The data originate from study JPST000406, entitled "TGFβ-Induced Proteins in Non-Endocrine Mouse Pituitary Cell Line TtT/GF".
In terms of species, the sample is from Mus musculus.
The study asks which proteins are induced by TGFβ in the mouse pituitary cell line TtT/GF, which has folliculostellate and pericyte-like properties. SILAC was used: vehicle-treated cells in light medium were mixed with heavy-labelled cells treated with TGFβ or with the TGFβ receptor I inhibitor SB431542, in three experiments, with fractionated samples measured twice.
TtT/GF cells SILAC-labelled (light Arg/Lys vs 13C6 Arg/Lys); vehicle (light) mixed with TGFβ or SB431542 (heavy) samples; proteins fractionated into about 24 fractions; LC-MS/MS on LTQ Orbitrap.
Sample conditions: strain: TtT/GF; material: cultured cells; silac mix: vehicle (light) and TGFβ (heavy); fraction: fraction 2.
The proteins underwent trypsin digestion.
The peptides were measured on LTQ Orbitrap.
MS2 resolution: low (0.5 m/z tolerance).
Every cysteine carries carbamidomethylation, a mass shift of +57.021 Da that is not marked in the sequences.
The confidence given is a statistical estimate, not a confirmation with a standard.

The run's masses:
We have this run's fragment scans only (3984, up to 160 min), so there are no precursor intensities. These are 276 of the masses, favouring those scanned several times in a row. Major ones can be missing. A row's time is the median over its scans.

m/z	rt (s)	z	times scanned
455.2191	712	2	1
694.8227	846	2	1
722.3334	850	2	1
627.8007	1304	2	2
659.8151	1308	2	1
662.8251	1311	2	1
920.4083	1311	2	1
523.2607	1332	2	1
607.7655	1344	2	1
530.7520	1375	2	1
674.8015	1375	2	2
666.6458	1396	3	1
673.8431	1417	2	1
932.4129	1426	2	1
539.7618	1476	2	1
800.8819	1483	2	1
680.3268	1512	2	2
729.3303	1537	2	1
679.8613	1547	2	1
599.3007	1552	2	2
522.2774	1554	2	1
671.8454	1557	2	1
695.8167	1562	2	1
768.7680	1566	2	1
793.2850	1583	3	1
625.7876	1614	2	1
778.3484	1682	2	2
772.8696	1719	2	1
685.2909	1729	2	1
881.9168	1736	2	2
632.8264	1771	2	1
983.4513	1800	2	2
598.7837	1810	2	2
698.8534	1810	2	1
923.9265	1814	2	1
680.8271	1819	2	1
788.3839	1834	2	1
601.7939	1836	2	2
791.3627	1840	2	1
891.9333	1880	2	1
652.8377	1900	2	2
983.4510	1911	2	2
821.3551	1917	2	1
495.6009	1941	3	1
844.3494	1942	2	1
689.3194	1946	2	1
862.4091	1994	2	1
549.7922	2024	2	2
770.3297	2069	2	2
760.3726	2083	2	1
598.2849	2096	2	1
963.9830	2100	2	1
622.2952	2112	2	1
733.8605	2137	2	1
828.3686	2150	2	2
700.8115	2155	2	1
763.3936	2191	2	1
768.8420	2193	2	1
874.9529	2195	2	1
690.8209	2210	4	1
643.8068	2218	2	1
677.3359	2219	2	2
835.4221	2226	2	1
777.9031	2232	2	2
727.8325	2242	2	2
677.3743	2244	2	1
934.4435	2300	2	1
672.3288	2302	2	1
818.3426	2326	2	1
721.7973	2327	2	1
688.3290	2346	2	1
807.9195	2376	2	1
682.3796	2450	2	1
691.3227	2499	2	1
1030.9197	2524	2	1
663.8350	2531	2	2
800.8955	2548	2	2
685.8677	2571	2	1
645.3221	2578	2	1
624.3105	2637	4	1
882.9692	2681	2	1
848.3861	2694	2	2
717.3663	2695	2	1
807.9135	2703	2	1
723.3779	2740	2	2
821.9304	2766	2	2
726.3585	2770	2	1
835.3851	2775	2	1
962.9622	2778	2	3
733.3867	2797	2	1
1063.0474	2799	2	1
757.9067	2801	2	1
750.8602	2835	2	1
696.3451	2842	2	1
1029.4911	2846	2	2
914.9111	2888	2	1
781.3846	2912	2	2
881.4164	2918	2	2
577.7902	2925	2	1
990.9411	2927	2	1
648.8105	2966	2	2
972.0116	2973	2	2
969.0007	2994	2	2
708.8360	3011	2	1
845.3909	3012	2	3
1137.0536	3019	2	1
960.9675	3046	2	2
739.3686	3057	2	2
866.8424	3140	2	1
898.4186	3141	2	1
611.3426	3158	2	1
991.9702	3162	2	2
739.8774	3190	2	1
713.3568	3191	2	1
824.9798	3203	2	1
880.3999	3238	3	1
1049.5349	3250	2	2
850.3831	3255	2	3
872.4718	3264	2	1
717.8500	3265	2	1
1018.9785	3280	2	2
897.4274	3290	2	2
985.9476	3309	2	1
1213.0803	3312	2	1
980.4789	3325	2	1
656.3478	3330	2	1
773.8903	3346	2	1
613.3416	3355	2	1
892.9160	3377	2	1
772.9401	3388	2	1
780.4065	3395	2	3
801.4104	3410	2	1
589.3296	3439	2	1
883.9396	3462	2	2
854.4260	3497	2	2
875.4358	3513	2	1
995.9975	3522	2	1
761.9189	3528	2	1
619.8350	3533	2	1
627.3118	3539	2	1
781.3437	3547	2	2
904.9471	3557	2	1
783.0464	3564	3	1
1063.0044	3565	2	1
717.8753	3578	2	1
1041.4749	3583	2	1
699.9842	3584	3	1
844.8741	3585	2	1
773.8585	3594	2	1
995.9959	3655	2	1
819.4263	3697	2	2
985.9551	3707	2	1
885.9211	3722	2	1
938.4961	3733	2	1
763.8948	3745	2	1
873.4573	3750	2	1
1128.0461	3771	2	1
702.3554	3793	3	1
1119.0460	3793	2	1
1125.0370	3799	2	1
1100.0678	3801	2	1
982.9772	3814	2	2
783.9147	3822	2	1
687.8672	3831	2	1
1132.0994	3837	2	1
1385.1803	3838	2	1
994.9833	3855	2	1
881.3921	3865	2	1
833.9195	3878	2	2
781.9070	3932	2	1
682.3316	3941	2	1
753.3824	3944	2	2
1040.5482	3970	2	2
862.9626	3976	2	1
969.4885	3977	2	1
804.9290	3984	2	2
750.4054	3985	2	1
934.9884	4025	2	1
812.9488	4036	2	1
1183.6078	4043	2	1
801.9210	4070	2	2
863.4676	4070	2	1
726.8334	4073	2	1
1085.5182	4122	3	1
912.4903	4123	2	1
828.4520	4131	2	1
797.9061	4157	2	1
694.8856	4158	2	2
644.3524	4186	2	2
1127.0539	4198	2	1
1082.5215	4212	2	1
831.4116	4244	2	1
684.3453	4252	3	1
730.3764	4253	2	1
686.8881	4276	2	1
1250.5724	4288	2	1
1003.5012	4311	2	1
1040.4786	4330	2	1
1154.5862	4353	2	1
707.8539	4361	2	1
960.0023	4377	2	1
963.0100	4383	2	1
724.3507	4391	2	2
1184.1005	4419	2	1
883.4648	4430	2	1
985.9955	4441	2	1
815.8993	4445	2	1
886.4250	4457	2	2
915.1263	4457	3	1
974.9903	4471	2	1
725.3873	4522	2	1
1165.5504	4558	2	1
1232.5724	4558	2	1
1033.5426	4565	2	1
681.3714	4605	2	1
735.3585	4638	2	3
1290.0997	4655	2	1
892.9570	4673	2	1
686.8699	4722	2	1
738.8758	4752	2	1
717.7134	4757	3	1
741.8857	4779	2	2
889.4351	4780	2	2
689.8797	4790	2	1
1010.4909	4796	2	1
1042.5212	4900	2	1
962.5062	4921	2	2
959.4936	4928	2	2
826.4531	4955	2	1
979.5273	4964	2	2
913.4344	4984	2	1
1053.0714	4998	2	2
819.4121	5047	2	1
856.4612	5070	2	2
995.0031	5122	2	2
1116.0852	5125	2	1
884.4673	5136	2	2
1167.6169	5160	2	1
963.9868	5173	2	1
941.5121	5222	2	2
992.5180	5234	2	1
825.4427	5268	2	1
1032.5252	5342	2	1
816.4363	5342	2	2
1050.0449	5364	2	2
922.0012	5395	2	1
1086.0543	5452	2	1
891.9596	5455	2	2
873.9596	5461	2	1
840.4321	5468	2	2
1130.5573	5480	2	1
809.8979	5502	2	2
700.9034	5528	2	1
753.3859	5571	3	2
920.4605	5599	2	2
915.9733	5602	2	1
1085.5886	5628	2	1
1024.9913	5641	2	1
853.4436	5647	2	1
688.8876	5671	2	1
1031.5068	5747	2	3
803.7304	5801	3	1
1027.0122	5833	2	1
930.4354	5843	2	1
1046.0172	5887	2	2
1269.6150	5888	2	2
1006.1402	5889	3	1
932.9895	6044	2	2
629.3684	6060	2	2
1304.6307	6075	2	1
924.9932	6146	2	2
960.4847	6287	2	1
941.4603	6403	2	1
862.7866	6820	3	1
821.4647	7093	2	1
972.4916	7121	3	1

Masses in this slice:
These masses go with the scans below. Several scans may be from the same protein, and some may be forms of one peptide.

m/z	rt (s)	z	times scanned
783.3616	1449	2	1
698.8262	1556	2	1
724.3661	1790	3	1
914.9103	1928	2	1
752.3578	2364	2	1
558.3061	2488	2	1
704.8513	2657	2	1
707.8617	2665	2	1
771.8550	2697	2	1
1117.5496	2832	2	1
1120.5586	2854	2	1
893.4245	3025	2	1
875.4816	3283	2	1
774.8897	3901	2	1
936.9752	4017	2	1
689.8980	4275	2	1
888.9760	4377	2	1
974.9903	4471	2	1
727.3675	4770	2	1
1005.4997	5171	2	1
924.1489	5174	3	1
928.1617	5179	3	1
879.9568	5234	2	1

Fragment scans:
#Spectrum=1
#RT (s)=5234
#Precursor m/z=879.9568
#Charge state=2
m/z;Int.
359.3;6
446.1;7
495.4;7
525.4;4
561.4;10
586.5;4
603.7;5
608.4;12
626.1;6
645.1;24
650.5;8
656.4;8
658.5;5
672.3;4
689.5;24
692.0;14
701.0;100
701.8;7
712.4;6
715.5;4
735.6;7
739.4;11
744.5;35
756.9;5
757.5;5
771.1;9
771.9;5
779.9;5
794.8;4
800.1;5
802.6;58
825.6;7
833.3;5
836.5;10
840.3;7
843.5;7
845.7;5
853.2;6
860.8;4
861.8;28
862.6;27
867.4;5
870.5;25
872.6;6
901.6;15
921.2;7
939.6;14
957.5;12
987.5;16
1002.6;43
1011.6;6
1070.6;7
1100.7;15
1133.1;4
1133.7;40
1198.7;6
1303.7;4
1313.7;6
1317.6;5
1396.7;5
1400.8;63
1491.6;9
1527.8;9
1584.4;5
Fragment matches:
561.4 y5
689.5 y6
802.6 y7
901.6 y8
1002.6 y9
1133.7 y10
1303.7 y12
1400.8 y13
701.0 y13++
744.5 y14++
359.3 b4
757.5 b8
957.5 b10
1070.6 b11
1198.7 b12
1313.7 b13
1527.8 b15
672.3 y6-NH3
692.0 y13-H2O++
771.1 y15-H2O++
495.4 b6-H2O
608.4 b7-H2O
739.4 b8-H2O
939.6 b10-H2O
Best match: EAASPGLMTVLQDTLGR
Confidence: 99%
Protein: Advillin (Avil, O88398)

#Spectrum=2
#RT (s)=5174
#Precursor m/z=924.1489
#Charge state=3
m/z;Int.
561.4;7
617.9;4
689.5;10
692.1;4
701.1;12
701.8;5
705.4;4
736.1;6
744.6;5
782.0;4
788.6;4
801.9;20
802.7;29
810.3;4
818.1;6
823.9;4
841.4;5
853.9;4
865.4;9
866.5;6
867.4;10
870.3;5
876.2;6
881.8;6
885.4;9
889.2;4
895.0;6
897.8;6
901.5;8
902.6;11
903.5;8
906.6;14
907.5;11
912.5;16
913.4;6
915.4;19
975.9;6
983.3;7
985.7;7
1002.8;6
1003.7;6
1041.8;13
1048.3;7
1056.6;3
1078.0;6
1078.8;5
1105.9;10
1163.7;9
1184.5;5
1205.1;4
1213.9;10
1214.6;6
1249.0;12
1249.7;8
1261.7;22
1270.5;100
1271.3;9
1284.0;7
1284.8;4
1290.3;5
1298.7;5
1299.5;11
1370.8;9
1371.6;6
Compared with scan 1, the neutral mass is about 1011.53 Da heavier. The peaks in common include that scan's y5, y6, y7, y8, y9, y13++ and y14++. Moved by the same mass: that scan's b4 to 1370.8 (b14 here).
Fragment matches:
561.4 y5
689.5 y6
802.7 y7
901.5 y8
1002.8 y9
701.1 y13++
744.6 y14++
1370.8 b14
885.4 b18++
1041.8 b21++
1105.9 b22++
1213.9 b24++
1270.5 b25++
1371.6 b14 isotope
Best match: AEIGVIEGDKEAASPGLMTVLQDTLGR
Confidence: 90%
Protein: Advillin (Avil, O88398)

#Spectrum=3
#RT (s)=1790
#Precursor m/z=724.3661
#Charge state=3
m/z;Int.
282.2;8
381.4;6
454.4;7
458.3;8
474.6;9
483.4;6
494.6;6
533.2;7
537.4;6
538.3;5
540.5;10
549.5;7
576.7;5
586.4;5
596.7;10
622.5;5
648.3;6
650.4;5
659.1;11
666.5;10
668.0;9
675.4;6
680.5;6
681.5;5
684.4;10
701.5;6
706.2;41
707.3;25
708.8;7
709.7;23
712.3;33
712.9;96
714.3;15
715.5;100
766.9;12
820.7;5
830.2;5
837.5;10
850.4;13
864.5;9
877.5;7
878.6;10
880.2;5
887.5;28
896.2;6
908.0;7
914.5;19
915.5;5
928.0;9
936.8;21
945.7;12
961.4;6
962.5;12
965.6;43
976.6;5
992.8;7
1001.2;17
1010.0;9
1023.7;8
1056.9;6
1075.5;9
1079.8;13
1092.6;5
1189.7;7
Fragment matches:
282.2 y2
381.4 y3
622.5 y5
837.5 y7
965.6 y8
483.4 y8++
1079.8 y9
540.5 y9++
596.7 y10++
908.0 y15++
850.4 b7
1092.6 b9
668.0 b11++
896.2 b15++
945.7 b16++
1010.0 b17++
454.4 b4-H2O
962.5 b8-NH3
659.1 b11-H2O++
936.8 b16-H2O++
1001.2 b17-H2O++
Best match: QLDDK(+6.02)DEEINQQSQLVEK(+6.02)
Confidence: 99%
Protein: Kinesin-1 heavy chain (Kif5b, Q61768)

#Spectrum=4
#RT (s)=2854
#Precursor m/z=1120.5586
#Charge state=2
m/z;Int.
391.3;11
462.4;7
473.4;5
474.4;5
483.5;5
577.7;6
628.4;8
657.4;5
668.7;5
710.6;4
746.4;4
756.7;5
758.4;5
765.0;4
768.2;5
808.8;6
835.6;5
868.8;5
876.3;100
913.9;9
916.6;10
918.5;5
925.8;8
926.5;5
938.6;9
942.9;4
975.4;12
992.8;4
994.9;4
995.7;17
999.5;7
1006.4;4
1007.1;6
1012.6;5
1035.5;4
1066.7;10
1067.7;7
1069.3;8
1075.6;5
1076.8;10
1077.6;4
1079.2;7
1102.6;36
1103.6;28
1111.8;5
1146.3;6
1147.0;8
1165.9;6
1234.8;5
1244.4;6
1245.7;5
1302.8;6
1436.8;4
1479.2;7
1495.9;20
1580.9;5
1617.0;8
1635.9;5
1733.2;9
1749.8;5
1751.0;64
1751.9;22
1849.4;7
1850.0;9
Fragment matches:
938.6 y10
995.7 y11
1066.7 y12
1165.9 y13
1495.9 y17
1751.0 y20
876.3 y20++
1850.0 y21
925.8 y21++
391.3 b3
1075.6 b11
1245.7 b13
1302.8 b14
1617.0 b18
1234.8 y14-H2O
1635.9 y19-H2O
916.6 y21-H2O++
473.4 b4-NH3
657.4 b6-NH3
462.4 a4
1111.8 p-H2O++
1067.7 y12 isotope
1751.9 y20 isotope
Best match: FQDVPSAGGESVAGGGTVATALDK(+6.02)
Confidence: 90%
Protein: Calpastatin (Cast, P51125)

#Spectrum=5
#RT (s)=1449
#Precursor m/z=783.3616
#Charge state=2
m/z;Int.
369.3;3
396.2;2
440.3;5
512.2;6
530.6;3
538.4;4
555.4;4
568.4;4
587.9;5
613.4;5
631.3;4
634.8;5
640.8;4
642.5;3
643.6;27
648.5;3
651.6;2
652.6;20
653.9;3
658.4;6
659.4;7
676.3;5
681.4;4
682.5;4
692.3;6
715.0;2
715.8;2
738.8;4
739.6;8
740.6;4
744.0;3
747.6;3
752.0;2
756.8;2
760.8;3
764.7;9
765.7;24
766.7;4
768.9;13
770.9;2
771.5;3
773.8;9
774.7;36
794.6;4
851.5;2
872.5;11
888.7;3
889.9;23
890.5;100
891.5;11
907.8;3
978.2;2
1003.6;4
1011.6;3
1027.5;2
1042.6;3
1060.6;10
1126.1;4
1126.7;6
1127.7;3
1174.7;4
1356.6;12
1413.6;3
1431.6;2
Fragment matches:
440.3 y4
555.4 y5
692.3 y6
890.5 y8
1003.6 y9
1060.6 y10
1174.7 y11
587.9 y11++
652.6 y12++
676.3 b6
1011.6 b9
1356.6 b12
1413.6 b13
872.5 y8-H2O
1042.6 y10-H2O
643.6 y12-H2O++
658.4 b6-H2O
659.4 b6-NH3
774.7 p-H2O++
891.5 y8 isotope
Best match: FDENGLPTHDTEGK(+6.02)
Confidence: 99%
Protein: Cysteine--tRNA ligase, cytoplasmic (Cars1, Q9ER72)

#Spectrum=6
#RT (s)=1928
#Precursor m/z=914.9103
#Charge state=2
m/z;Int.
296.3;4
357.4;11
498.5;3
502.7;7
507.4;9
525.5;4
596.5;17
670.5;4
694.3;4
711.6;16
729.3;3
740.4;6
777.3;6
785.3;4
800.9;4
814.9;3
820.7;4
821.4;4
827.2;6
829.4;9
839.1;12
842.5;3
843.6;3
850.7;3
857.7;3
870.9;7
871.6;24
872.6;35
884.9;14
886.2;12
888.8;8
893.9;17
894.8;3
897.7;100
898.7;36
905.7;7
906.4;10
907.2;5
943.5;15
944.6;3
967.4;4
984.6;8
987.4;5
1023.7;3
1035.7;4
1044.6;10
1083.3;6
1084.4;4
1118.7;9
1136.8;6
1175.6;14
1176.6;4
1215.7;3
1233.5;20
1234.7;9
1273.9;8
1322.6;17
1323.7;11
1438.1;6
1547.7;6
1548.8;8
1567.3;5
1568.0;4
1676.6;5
Fragment matches:
525.5 y4
596.5 y5
711.6 y6
842.5 y7
943.5 y8
1044.6 y9
1175.6 y10
1322.6 y11
507.4 b4
785.3 b6
1118.7 b9
1233.5 b10
1547.7 b13
694.3 y6-NH3
1548.8 y13-H2O
1215.7 b10-H2O
839.1 b14++ or y14-H2O++
944.6 y8 isotope
1176.6 y10 isotope
1234.7 b10 isotope
1323.7 y11 isotope
Best match: K(+6.02)QEDFMTTMDANEEK(+6.02)
Confidence: 99%
Protein: Spectrin beta chain, non-erythrocytic 1 (Sptbn1, Q62261)

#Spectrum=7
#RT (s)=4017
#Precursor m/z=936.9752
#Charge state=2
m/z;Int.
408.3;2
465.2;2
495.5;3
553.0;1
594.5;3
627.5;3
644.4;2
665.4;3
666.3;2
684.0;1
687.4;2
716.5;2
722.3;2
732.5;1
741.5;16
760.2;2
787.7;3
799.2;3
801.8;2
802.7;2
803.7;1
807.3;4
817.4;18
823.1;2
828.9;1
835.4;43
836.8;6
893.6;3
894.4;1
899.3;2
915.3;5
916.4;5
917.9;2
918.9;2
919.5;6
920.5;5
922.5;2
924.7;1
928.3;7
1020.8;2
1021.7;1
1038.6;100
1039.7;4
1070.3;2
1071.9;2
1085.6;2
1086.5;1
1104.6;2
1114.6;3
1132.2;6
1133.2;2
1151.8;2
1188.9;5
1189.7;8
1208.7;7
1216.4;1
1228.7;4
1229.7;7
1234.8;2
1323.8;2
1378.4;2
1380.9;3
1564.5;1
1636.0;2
Fragment matches:
408.3 y4
495.5 y5
594.5 y6
741.5 y7
1038.6 y10
1151.8 y11
1208.7 y12
1323.8 y13
1380.9 y14
665.4 b6
722.3 b7
835.4 b8
1636.0 b16
1020.8 y10-H2O
817.4 b8-H2O
1114.6 b11-H2O
807.3 a8
928.3 p-H2O++
1039.7 y10 isotope
Best match: AEYEGDGIPTVFVSVAGR(+6.02)
Confidence: 99%
Protein: Bifunctional phosphoribosylaminoimidazole carboxylase/phosphoribosylaminoimidazole succinocarboxamide synthetase (Paics, Q9DCL9)

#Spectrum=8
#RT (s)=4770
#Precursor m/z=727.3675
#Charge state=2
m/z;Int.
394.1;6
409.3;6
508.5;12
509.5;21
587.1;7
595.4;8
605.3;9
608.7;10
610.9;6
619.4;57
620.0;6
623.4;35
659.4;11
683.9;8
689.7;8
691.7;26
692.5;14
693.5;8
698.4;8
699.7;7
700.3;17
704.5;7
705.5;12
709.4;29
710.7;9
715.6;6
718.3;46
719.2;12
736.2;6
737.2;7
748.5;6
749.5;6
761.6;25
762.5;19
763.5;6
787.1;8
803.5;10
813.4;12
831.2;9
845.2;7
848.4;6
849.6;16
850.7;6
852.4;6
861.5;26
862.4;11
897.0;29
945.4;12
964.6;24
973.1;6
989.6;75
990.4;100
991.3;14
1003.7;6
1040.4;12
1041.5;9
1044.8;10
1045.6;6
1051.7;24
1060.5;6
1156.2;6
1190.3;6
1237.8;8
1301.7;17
Fragment matches:
623.4 y5
849.6 y7
964.6 y8
1051.7 y9
1237.8 y10
619.4 y10++
683.9 y11++
605.3 b5
945.4 b8
1060.5 b9
1301.7 b11
587.1 b5-H2O
700.3 b6-H2O
813.4 b7-H2O
850.7 y7 isotope
Best match: SEWSDLLNDLQK(+6.02)
Confidence: 99%
Protein: ATP-dependent 6-phosphofructokinase, muscle type (Pfkm, P47857)

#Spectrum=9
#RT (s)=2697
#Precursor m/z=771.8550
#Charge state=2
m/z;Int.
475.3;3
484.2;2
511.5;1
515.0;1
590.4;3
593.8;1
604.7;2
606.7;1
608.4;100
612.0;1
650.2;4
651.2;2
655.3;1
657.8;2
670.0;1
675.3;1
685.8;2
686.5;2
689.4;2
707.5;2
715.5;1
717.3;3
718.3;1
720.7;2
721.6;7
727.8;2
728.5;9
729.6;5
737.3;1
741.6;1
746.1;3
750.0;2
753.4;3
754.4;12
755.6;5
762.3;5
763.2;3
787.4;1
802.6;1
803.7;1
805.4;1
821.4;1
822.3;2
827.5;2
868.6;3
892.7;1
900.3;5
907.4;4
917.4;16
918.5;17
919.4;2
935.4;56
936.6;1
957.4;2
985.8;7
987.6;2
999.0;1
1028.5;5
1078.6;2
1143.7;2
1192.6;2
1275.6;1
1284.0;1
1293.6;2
Fragment matches:
608.4 y5
721.6 y6
868.6 y7
1028.5 y8
822.3 b7
935.4 b8
1293.6 b11
590.4 y5-H2O
917.4 b8-H2O
918.5 b8-NH3
919.4 b8-NH3 isotope
936.6 b8 isotope
Best match: GDLNDCFIPCTPK(+6.02)
Confidence: 99%
Protein: C-1-tetrahydrofolate synthase, cytoplasmic (Mthfd1, Q922D8)

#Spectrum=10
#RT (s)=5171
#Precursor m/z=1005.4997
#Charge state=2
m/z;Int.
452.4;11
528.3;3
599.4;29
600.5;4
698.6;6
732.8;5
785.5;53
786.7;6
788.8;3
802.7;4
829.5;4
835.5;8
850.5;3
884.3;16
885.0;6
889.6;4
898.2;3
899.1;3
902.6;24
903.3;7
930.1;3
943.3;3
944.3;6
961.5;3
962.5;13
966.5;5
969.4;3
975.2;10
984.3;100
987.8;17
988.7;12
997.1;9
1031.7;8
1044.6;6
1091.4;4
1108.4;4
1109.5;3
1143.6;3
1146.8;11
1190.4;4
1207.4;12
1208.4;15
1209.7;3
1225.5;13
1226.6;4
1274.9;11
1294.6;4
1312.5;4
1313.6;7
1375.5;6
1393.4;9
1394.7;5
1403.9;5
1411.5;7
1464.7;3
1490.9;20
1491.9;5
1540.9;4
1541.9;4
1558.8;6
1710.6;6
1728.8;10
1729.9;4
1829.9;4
Fragment matches:
452.4 y4
599.4 y5
698.6 y6
785.5 y7
1031.7 y9
1146.8 y10
1274.9 y11
1403.9 y12
1490.9 y13
802.7 y14++
1225.5 b10
1312.5 b11
1558.8 b13
1728.8 b15
1829.9 b16
961.5 b8-H2O
962.5 b8-NH3
1108.4 b9-H2O
1207.4 b10-H2O
1208.4 b10-NH3
1294.6 b11-H2O
1394.7 b12-NH3
1540.9 b13-H2O
884.3 y15++ or y8
600.5 y5 isotope
786.7 y7 isotope
1226.6 b10 isotope
1491.9 y13 isotope
1541.9 b13-H2O isotope
1729.9 b15 isotope
Best match: ENYLSEQDFVSVFGITR(+6.02)
Confidence: 99%
Protein: Advillin (Avil, O88398)

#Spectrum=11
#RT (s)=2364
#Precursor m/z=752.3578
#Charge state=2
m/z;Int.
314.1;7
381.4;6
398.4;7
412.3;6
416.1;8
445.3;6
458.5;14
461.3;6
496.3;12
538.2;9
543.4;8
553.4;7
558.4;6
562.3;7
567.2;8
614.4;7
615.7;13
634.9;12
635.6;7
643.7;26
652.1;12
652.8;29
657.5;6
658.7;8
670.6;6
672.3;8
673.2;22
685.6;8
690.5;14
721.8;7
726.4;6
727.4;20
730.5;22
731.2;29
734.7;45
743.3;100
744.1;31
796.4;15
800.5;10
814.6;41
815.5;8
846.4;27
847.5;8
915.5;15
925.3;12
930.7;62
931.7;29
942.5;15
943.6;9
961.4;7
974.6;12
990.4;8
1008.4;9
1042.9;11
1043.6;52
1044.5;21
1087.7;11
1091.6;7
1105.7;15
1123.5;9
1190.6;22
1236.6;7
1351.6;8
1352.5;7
Fragment matches:
381.4 y3
496.3 y4
727.4 y6
814.6 y7
942.5 y8
1043.6 y9
1190.6 y10
314.1 b3
461.3 b4
562.3 b5
690.5 b6
1123.5 b10
1236.6 b11
1351.6 b12
672.3 b6-H2O
743.3 p-H2O++
815.5 y7 isotope
943.6 y8 isotope
1044.5 y9 isotope
1352.5 b12 isotope
Best match: AELFTQSCADLDK(+6.02)
Confidence: 99%
Protein: Spectrin beta chain, non-erythrocytic 1 (Sptbn1, Q62261)

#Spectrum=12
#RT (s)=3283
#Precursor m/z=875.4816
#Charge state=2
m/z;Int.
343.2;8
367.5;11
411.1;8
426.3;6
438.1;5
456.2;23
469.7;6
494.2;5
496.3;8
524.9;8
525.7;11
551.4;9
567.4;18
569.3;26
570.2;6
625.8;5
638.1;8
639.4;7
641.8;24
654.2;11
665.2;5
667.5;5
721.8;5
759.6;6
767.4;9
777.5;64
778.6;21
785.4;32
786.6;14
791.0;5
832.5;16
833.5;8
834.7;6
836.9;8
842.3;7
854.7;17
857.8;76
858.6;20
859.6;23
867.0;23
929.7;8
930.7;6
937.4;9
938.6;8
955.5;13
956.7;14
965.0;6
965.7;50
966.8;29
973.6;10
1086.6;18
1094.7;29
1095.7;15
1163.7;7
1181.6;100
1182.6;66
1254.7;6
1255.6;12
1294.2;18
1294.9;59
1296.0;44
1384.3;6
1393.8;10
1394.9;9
Fragment matches:
367.5 y3
496.3 y4
567.4 y5
777.5 y7
965.7 y9
1094.7 y10
1181.6 y11
1294.9 y12
1393.8 y13
456.2 b5
569.3 b6
785.4 b8
973.6 b10
1254.7 b13
759.6 y7-H2O
1163.7 y11-H2O
438.1 b5-H2O
551.4 b6-H2O
767.4 b8-H2O
955.5 b10-H2O
570.2 b6 isotope
778.6 y7 isotope
786.6 b8 isotope
966.8 y9 isotope
1095.7 y10 isotope
1182.6 y11 isotope
1296.0 y12 isotope
1394.9 y13 isotope
Best match: IDGAVISESTPIAETIK(+6.02)
Confidence: 99%
Protein: Lamina-associated polypeptide 2, isoforms beta/delta/epsilon/gamma (Tmpo, Q61029)

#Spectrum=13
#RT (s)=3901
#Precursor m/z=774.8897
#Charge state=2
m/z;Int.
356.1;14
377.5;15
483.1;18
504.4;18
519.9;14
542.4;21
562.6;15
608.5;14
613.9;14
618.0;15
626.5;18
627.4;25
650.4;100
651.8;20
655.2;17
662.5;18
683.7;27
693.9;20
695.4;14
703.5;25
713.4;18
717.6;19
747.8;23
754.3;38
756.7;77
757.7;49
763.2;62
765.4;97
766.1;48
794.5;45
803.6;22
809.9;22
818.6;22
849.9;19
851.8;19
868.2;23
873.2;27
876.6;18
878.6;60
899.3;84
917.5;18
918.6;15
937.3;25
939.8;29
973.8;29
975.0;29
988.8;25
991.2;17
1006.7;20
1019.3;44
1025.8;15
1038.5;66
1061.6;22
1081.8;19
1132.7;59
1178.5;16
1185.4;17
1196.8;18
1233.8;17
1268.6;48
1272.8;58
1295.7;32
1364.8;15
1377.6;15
Fragment matches:
650.4 y6
765.4 y7
878.6 y8
1038.5 y9
519.9 y9++
1185.4 y10
1272.8 y11
899.3 b7
1295.7 b11
1178.5 b10-H2O
483.1 a4
766.1 p-H2O++
Best match: FESFCLDPSLVTK(+6.02)
Confidence: 99%
Protein: Signal recognition particle subunit SRP68 (Srp68, Q8BMA6)

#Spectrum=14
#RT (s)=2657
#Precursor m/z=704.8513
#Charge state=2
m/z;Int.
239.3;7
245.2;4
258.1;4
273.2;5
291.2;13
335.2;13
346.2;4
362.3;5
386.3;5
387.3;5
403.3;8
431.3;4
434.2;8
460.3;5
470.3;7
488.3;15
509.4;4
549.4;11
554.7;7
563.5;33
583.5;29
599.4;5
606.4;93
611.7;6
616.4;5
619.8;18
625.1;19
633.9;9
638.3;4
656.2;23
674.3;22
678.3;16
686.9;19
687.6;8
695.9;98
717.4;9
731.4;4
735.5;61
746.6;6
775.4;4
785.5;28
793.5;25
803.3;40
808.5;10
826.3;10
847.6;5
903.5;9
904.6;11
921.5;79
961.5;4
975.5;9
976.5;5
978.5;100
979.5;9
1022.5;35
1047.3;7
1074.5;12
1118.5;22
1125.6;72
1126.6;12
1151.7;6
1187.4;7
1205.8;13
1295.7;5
Fragment matches:
335.2 y3
434.2 y4
549.4 y5
678.3 y6
793.5 y7
921.5 y8
978.5 y9
1125.6 y10
563.5 y10++
619.8 y11++
1295.7 y12
431.3 b4
488.3 b5
616.4 b6
731.4 b7
975.5 b9
1074.5 b10
775.4 y7-H2O
903.5 y8-H2O
961.5 y9-NH3
470.3 b5-H2O
599.4 b6-NH3
403.3 a4
460.3 a5
695.9 p-H2O++
976.5 b9 isotope
979.5 y9 isotope
1126.6 y10 isotope
Best match: IGIFGQDEDVTSK
Confidence: 99%
Protein: Sarcoplasmic/endoplasmic reticulum calcium ATPase 2 (Atp2a2, O55143)

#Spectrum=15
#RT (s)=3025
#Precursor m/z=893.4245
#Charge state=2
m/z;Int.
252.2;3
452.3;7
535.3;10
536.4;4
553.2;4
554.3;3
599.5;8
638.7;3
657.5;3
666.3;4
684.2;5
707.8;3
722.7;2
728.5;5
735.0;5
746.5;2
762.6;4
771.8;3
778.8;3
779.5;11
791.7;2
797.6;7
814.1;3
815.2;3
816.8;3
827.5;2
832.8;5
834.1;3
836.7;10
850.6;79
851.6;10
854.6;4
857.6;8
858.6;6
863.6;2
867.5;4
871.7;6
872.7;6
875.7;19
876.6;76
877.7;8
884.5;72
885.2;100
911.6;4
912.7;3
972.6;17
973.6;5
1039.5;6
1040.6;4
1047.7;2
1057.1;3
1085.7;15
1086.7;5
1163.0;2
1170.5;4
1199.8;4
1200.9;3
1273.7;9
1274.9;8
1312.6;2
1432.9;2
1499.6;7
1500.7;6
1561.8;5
Fragment matches:
252.2 y2
452.3 y4
599.5 y5
728.5 y6
857.6 y7
972.6 y8
1085.7 y9
1273.7 y11
1199.8 y10-NH3
797.6 b8-NH3
911.6 b9-H2O
884.5 p-H2O++
858.6 y7 isotope
912.7 b9-H2O isotope
973.6 y8 isotope
1086.7 y9 isotope
1200.9 y10-NH3 isotope
1274.9 y11 isotope
Best match: QPEGTGMIDEEFTVAR(+6.02)
Confidence: 99%
Protein: Kinesin-1 heavy chain (Kif5b, Q61768)

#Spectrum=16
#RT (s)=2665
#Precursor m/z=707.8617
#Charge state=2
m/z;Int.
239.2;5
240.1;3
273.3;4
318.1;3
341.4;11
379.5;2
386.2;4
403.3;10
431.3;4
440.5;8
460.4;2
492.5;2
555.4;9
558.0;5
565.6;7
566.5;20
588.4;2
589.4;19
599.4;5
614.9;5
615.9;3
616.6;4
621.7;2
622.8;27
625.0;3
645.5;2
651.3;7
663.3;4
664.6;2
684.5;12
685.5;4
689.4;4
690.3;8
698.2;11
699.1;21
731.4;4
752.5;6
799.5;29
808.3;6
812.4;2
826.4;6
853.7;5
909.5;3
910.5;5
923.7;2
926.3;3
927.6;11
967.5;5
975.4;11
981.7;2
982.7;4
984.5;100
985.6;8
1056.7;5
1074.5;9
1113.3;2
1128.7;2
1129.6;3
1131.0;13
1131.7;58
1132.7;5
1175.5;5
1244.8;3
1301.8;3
Compared with scan 14, the neutral mass is about 6.02 Da heavier. The peaks in common include that scan's b4, b6, b7, b9 and b10. Moved by the same mass: that scan's y3 to 341.4, y4 to 440.5, y5 to 555.4, y6 to 684.5, y7 to 799.5.
Fragment matches:
341.4 y3
440.5 y4
555.4 y5
684.5 y6
799.5 y7
927.6 y8
984.5 y9
1131.7 y10
566.5 y10++
622.8 y11++
1301.8 y12
431.3 b4
616.6 b6
731.4 b7
975.4 b9
1074.5 b10
1175.5 b11
909.5 y8-H2O
910.5 y8-NH3
967.5 y9-NH3
599.4 b6-NH3
1056.7 b10-H2O
403.3 a4
460.4 a5
699.1 p-H2O++
685.5 y6 isotope
985.6 y9 isotope
1132.7 y10 isotope
Best match: IGIFGQDEDVTSK(+6.02)
Confidence: 99%
Protein: Sarcoplasmic/endoplasmic reticulum calcium ATPase 2 (Atp2a2, O55143)

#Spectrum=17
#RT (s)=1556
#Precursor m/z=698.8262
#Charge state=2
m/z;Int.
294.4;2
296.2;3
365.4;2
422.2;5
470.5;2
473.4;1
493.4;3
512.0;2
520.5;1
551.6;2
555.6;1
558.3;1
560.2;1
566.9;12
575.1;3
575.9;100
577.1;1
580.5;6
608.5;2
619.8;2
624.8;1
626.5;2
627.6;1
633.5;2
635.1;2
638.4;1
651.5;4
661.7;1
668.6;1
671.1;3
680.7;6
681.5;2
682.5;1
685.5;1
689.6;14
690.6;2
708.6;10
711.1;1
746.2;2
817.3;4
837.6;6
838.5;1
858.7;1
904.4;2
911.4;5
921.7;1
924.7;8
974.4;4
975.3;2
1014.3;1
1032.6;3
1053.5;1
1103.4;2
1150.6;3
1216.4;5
Fragment matches:
493.4 y4
580.5 y5
651.5 y6
708.6 y7
837.6 y8
924.7 y9
1150.6 y11
575.9 y11++
817.3 b8
904.4 b9
1032.6 b10
1103.4 b11
1216.4 b12
566.9 y11-H2O++
838.5 y8 isotope
Best match: MDPESEGASQALR(+6.02)
Confidence: 99%
Protein: Pre-B-cell leukemia transcription factor-interacting protein 1 (Pbxip1, Q3TVI8)

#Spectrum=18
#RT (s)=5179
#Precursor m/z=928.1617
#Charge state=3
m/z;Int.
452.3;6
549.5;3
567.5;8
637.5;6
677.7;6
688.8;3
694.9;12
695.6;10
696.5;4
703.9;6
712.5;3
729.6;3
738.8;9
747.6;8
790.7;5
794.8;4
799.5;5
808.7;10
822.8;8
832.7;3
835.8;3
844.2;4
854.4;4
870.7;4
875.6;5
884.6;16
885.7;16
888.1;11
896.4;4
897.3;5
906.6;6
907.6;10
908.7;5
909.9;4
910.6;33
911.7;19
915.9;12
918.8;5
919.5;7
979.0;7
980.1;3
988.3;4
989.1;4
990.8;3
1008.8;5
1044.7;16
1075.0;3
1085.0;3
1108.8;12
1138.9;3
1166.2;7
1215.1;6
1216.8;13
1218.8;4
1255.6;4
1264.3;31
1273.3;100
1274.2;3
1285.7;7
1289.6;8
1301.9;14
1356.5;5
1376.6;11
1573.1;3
Fragment matches:
567.5 y5
695.6 y6
808.7 y7
907.6 y8
1008.8 y9
703.9 y13++
747.6 y14++
1356.5 y26++
712.5 b7
884.6 b9
1218.8 b12
1289.6 b13
1376.6 b14
822.8 b17++
888.1 b18++
988.3 b20++
1044.7 b21++
1108.8 b22++
1166.2 b23++
1216.8 b24++
1273.3 b25++
1301.9 b26++
694.9 y13-H2O++
738.8 y14-H2O++
1264.3 b25-H2O++
696.5 y6 isotope
908.7 y8 isotope
Best match: AEIGVIEGDK(+6.02)EAASPGLMTVLQDTLGR(+6.02)
Confidence: 99%
Protein: Advillin (Avil, O88398)

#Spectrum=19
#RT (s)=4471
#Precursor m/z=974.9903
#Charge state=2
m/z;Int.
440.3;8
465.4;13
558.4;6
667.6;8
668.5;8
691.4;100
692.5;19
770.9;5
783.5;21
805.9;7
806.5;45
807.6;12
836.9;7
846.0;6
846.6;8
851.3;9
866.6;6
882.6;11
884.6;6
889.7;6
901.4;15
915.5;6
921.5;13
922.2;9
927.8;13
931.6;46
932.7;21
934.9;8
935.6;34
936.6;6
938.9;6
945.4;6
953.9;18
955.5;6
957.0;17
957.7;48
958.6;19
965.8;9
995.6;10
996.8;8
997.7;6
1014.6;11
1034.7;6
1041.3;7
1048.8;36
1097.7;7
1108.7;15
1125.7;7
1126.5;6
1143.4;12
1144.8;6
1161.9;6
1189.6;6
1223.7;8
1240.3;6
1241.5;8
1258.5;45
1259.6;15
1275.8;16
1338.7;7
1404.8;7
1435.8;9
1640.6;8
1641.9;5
Fragment matches:
465.4 y4
691.4 y6
806.5 y7
935.6 y8
1048.8 y9
1161.9 y10
1275.8 y11
1404.8 y12
846.6 y15++
901.4 b8
1014.6 b9
1143.4 b10
1258.5 b11
1144.8 y10-NH3
884.6 b8-NH3
1125.7 b10-H2O
1241.5 b11-NH3
1338.7 b12-NH3
965.8 p-H2O++
692.5 y6 isotope
807.6 y7 isotope
936.6 y8 isotope
1259.6 b11 isotope
Best match: WASSLENLLEDPEGVQR(+6.02)
Confidence: 99%
Protein: Regulator of G-protein signaling 10 (Rgs10, Q9CQE5)

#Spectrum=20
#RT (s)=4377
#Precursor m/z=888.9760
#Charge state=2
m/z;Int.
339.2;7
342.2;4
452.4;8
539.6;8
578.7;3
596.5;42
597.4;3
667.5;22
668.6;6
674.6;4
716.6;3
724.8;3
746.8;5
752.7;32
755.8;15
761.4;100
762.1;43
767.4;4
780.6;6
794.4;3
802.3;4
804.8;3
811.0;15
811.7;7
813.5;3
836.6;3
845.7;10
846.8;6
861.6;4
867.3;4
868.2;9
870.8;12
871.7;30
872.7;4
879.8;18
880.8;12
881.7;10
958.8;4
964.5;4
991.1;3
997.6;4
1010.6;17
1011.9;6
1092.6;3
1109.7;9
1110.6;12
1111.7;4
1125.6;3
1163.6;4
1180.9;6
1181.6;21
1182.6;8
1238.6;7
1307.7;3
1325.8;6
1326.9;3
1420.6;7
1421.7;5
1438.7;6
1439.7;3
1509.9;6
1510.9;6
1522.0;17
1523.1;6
Fragment matches:
339.2 y3
452.4 y4
539.6 y5
596.5 y6
667.5 y7
780.6 y8
1010.6 y10
1109.7 y11
1180.9 y12
1522.0 y15
761.4 y15++
811.0 y16++
767.4 b8
997.6 b10
1110.6 b11
1181.6 b12
1238.6 b13
1325.8 b14
1438.7 b15
752.7 y15-H2O++
1307.7 b14-H2O
879.8 p-H2O++
1111.7 b11 isotope
1182.6 b12 isotope
1326.9 b14 isotope
1439.7 b15 isotope
1523.1 y15 isotope
Best match: GVVPEDAVETLAGSLGTR(+6.02)
Confidence: 99%
Protein: Calpastatin (Cast, P51125)

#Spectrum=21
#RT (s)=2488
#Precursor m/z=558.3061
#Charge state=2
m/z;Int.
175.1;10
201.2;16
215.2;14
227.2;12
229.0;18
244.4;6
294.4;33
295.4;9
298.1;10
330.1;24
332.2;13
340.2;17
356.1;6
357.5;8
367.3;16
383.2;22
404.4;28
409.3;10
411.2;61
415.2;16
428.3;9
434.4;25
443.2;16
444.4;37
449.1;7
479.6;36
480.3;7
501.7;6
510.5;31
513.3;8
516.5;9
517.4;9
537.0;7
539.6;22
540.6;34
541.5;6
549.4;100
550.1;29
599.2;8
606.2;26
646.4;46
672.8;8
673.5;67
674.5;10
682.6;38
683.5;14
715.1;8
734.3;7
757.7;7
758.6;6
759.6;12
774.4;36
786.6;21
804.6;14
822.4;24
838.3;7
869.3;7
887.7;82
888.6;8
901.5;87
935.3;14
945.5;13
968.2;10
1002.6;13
Fragment matches:
294.4 y2
409.3 y3
510.5 y4
673.5 y5
786.6 y6
901.5 y7
1002.6 y8
501.7 y8++
215.2 b2
330.1 b3
443.2 b4
822.4 b7
804.6 b7-H2O
549.4 p-H2O++
674.5 y5 isotope
Best match: ITDLYTDLR(+6.02)
Confidence: 99%
Protein: Spectrin beta chain, non-erythrocytic 1 (Sptbn1, Q62261)

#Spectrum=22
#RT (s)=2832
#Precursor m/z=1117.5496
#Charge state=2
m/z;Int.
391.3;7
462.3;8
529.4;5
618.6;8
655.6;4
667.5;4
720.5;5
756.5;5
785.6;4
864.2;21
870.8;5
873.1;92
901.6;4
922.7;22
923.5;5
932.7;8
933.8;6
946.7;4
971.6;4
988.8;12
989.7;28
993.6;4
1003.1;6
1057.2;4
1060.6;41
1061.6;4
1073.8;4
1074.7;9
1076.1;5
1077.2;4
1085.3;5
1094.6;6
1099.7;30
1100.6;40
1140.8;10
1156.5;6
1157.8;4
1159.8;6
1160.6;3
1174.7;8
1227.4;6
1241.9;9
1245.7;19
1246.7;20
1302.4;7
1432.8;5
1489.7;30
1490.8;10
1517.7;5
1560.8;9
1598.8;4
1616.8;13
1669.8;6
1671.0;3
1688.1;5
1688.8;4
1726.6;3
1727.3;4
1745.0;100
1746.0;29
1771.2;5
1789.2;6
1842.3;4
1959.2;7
Compared with scan 4, this peptide measures about 6.02 Da lighter. Shared peaks include that scan's b3, b13 and b18. Moved by the same mass: scan 4's y10 to 932.7, y11 to 989.7, y12 to 1060.6, y13 to 1159.8, y17 to 1489.7.
Fragment matches:
618.6 y6
932.7 y10
989.7 y11
1060.6 y12
1159.8 y13
1246.7 y14
1432.8 y16
1489.7 y17
1560.8 y18
1745.0 y20
873.1 y20++
922.7 y21++
1959.2 y22
391.3 b3
988.8 b10
1174.7 b12
1245.7 b13
1517.7 b17
1616.8 b18
1688.1 b19
529.4 y5-H2O
864.2 y20-H2O++
785.6 b8-NH3
1156.5 b12-H2O
1157.8 b12-NH3
1598.8 b18-H2O
1669.8 b19-H2O
462.3 a4
933.8 y10 isotope
1061.6 y12 isotope
1490.8 y17 isotope
1746.0 y20 isotope
Best match: FQDVPSAGGESVAGGGTVATALDK
Confidence: 99%
Protein: Calpastatin (Cast, P51125)

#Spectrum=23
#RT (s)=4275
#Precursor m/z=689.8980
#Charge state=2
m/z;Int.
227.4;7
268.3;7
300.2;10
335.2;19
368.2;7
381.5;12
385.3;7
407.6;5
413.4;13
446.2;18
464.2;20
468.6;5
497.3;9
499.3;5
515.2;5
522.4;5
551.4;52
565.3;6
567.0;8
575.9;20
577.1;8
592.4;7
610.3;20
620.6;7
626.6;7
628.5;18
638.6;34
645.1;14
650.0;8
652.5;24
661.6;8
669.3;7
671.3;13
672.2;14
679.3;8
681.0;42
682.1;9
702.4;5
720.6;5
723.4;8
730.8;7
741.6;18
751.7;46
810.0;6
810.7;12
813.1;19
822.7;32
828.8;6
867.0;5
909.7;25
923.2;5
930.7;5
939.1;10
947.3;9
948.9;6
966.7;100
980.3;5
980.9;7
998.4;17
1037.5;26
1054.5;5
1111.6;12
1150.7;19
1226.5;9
Fragment matches:
268.3 y2
381.5 y3
551.4 y5
638.6 y6
751.7 y7
822.7 y8
909.7 y9
966.7 y10
1037.5 y11
1150.7 y12
575.9 y12++
413.4 b4
628.5 b7
741.6 b8
998.4 b11
1111.6 b12
620.6 y6-H2O
723.4 b8-H2O
810.7 b9-H2O
385.3 a4
681.0 p-H2O++
Best match: IDLAGSALSGILDK(+6.02)
Confidence: 99%
Protein: SH3 domain-containing kinase-binding protein 1 (Sh3kbp1, Q8R550)

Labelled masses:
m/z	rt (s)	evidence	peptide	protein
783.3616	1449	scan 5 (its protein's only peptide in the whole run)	FDENGLPTHDTEGK(+6.02)	Cars1 (rests on one peptide)
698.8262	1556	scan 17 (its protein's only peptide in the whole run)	MDPESEGASQALR(+6.02)	Pbxip1 (rests on one peptide)
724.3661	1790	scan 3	QLDDK(+6.02)DEEINQQSQLVEK(+6.02)	Kif5b
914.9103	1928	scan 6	K(+6.02)QEDFMTTMDANEEK(+6.02)	Sptbn1
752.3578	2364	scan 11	AELFTQSCADLDK(+6.02)	Sptbn1
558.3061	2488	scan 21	ITDLYTDLR(+6.02)	Sptbn1
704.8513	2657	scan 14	IGIFGQDEDVTSK	Atp2a2
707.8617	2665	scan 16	IGIFGQDEDVTSK(+6.02)	Atp2a2
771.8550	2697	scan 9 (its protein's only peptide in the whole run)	GDLNDCFIPCTPK(+6.02)	Mthfd1 (rests on one peptide)
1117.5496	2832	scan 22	FQDVPSAGGESVAGGGTVATALDK	Cast
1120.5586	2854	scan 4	FQDVPSAGGESVAGGGTVATALDK(+6.02)	Cast
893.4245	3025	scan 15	QPEGTGMIDEEFTVAR(+6.02)	Kif5b
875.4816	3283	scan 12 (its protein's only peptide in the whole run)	IDGAVISESTPIAETIK(+6.02)	Tmpo (rests on one peptide)
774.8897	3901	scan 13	FESFCLDPSLVTK(+6.02)	Srp68
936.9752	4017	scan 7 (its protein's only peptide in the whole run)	AEYEGDGIPTVFVSVAGR(+6.02)	Paics (rests on one peptide)
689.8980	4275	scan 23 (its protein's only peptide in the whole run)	IDLAGSALSGILDK(+6.02)	Sh3kbp1 (rests on one peptide)
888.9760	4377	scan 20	GVVPEDAVETLAGSLGTR(+6.02)	Cast
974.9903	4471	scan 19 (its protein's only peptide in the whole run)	WASSLENLLEDPEGVQR(+6.02)	Rgs10 (rests on one peptide)
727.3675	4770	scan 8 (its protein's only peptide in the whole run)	SEWSDLLNDLQK(+6.02)	Pfkm (rests on one peptide)
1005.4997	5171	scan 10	ENYLSEQDFVSVFGITR(+6.02)	Avil
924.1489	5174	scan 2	AEIGVIEGDKEAASPGLMTVLQDTLGR	Avil
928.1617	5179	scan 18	AEIGVIEGDK(+6.02)EAASPGLMTVLQDTLGR(+6.02)	Avil
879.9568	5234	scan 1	EAASPGLMTVLQDTLGR	Avil

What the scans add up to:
- Scans 1, 2, 10 and 18: 3 peptides of Advillin (Avil, O88398). These scans cover residues 203-229 and 782-798 of its 819 residues.
- Scans 3 and 15: 2 peptides of Kinesin-1 heavy chain (Kif5b, Q61768). These scans cover residues 431-448 and 576-591 of its 963 residues.
- Scans 4, 20 and 22: 2 peptides of Calpastatin (Cast, P51125). These scans cover residues 181-204 and 505-522 of its 788 residues.
- Scans 6, 11 and 21: 3 peptides of Spectrin beta chain, non-erythrocytic 1 (Sptbn1, Q62261). These scans cover residues 75-83, 1210-1224 and 1382-1394 of its 2363 residues.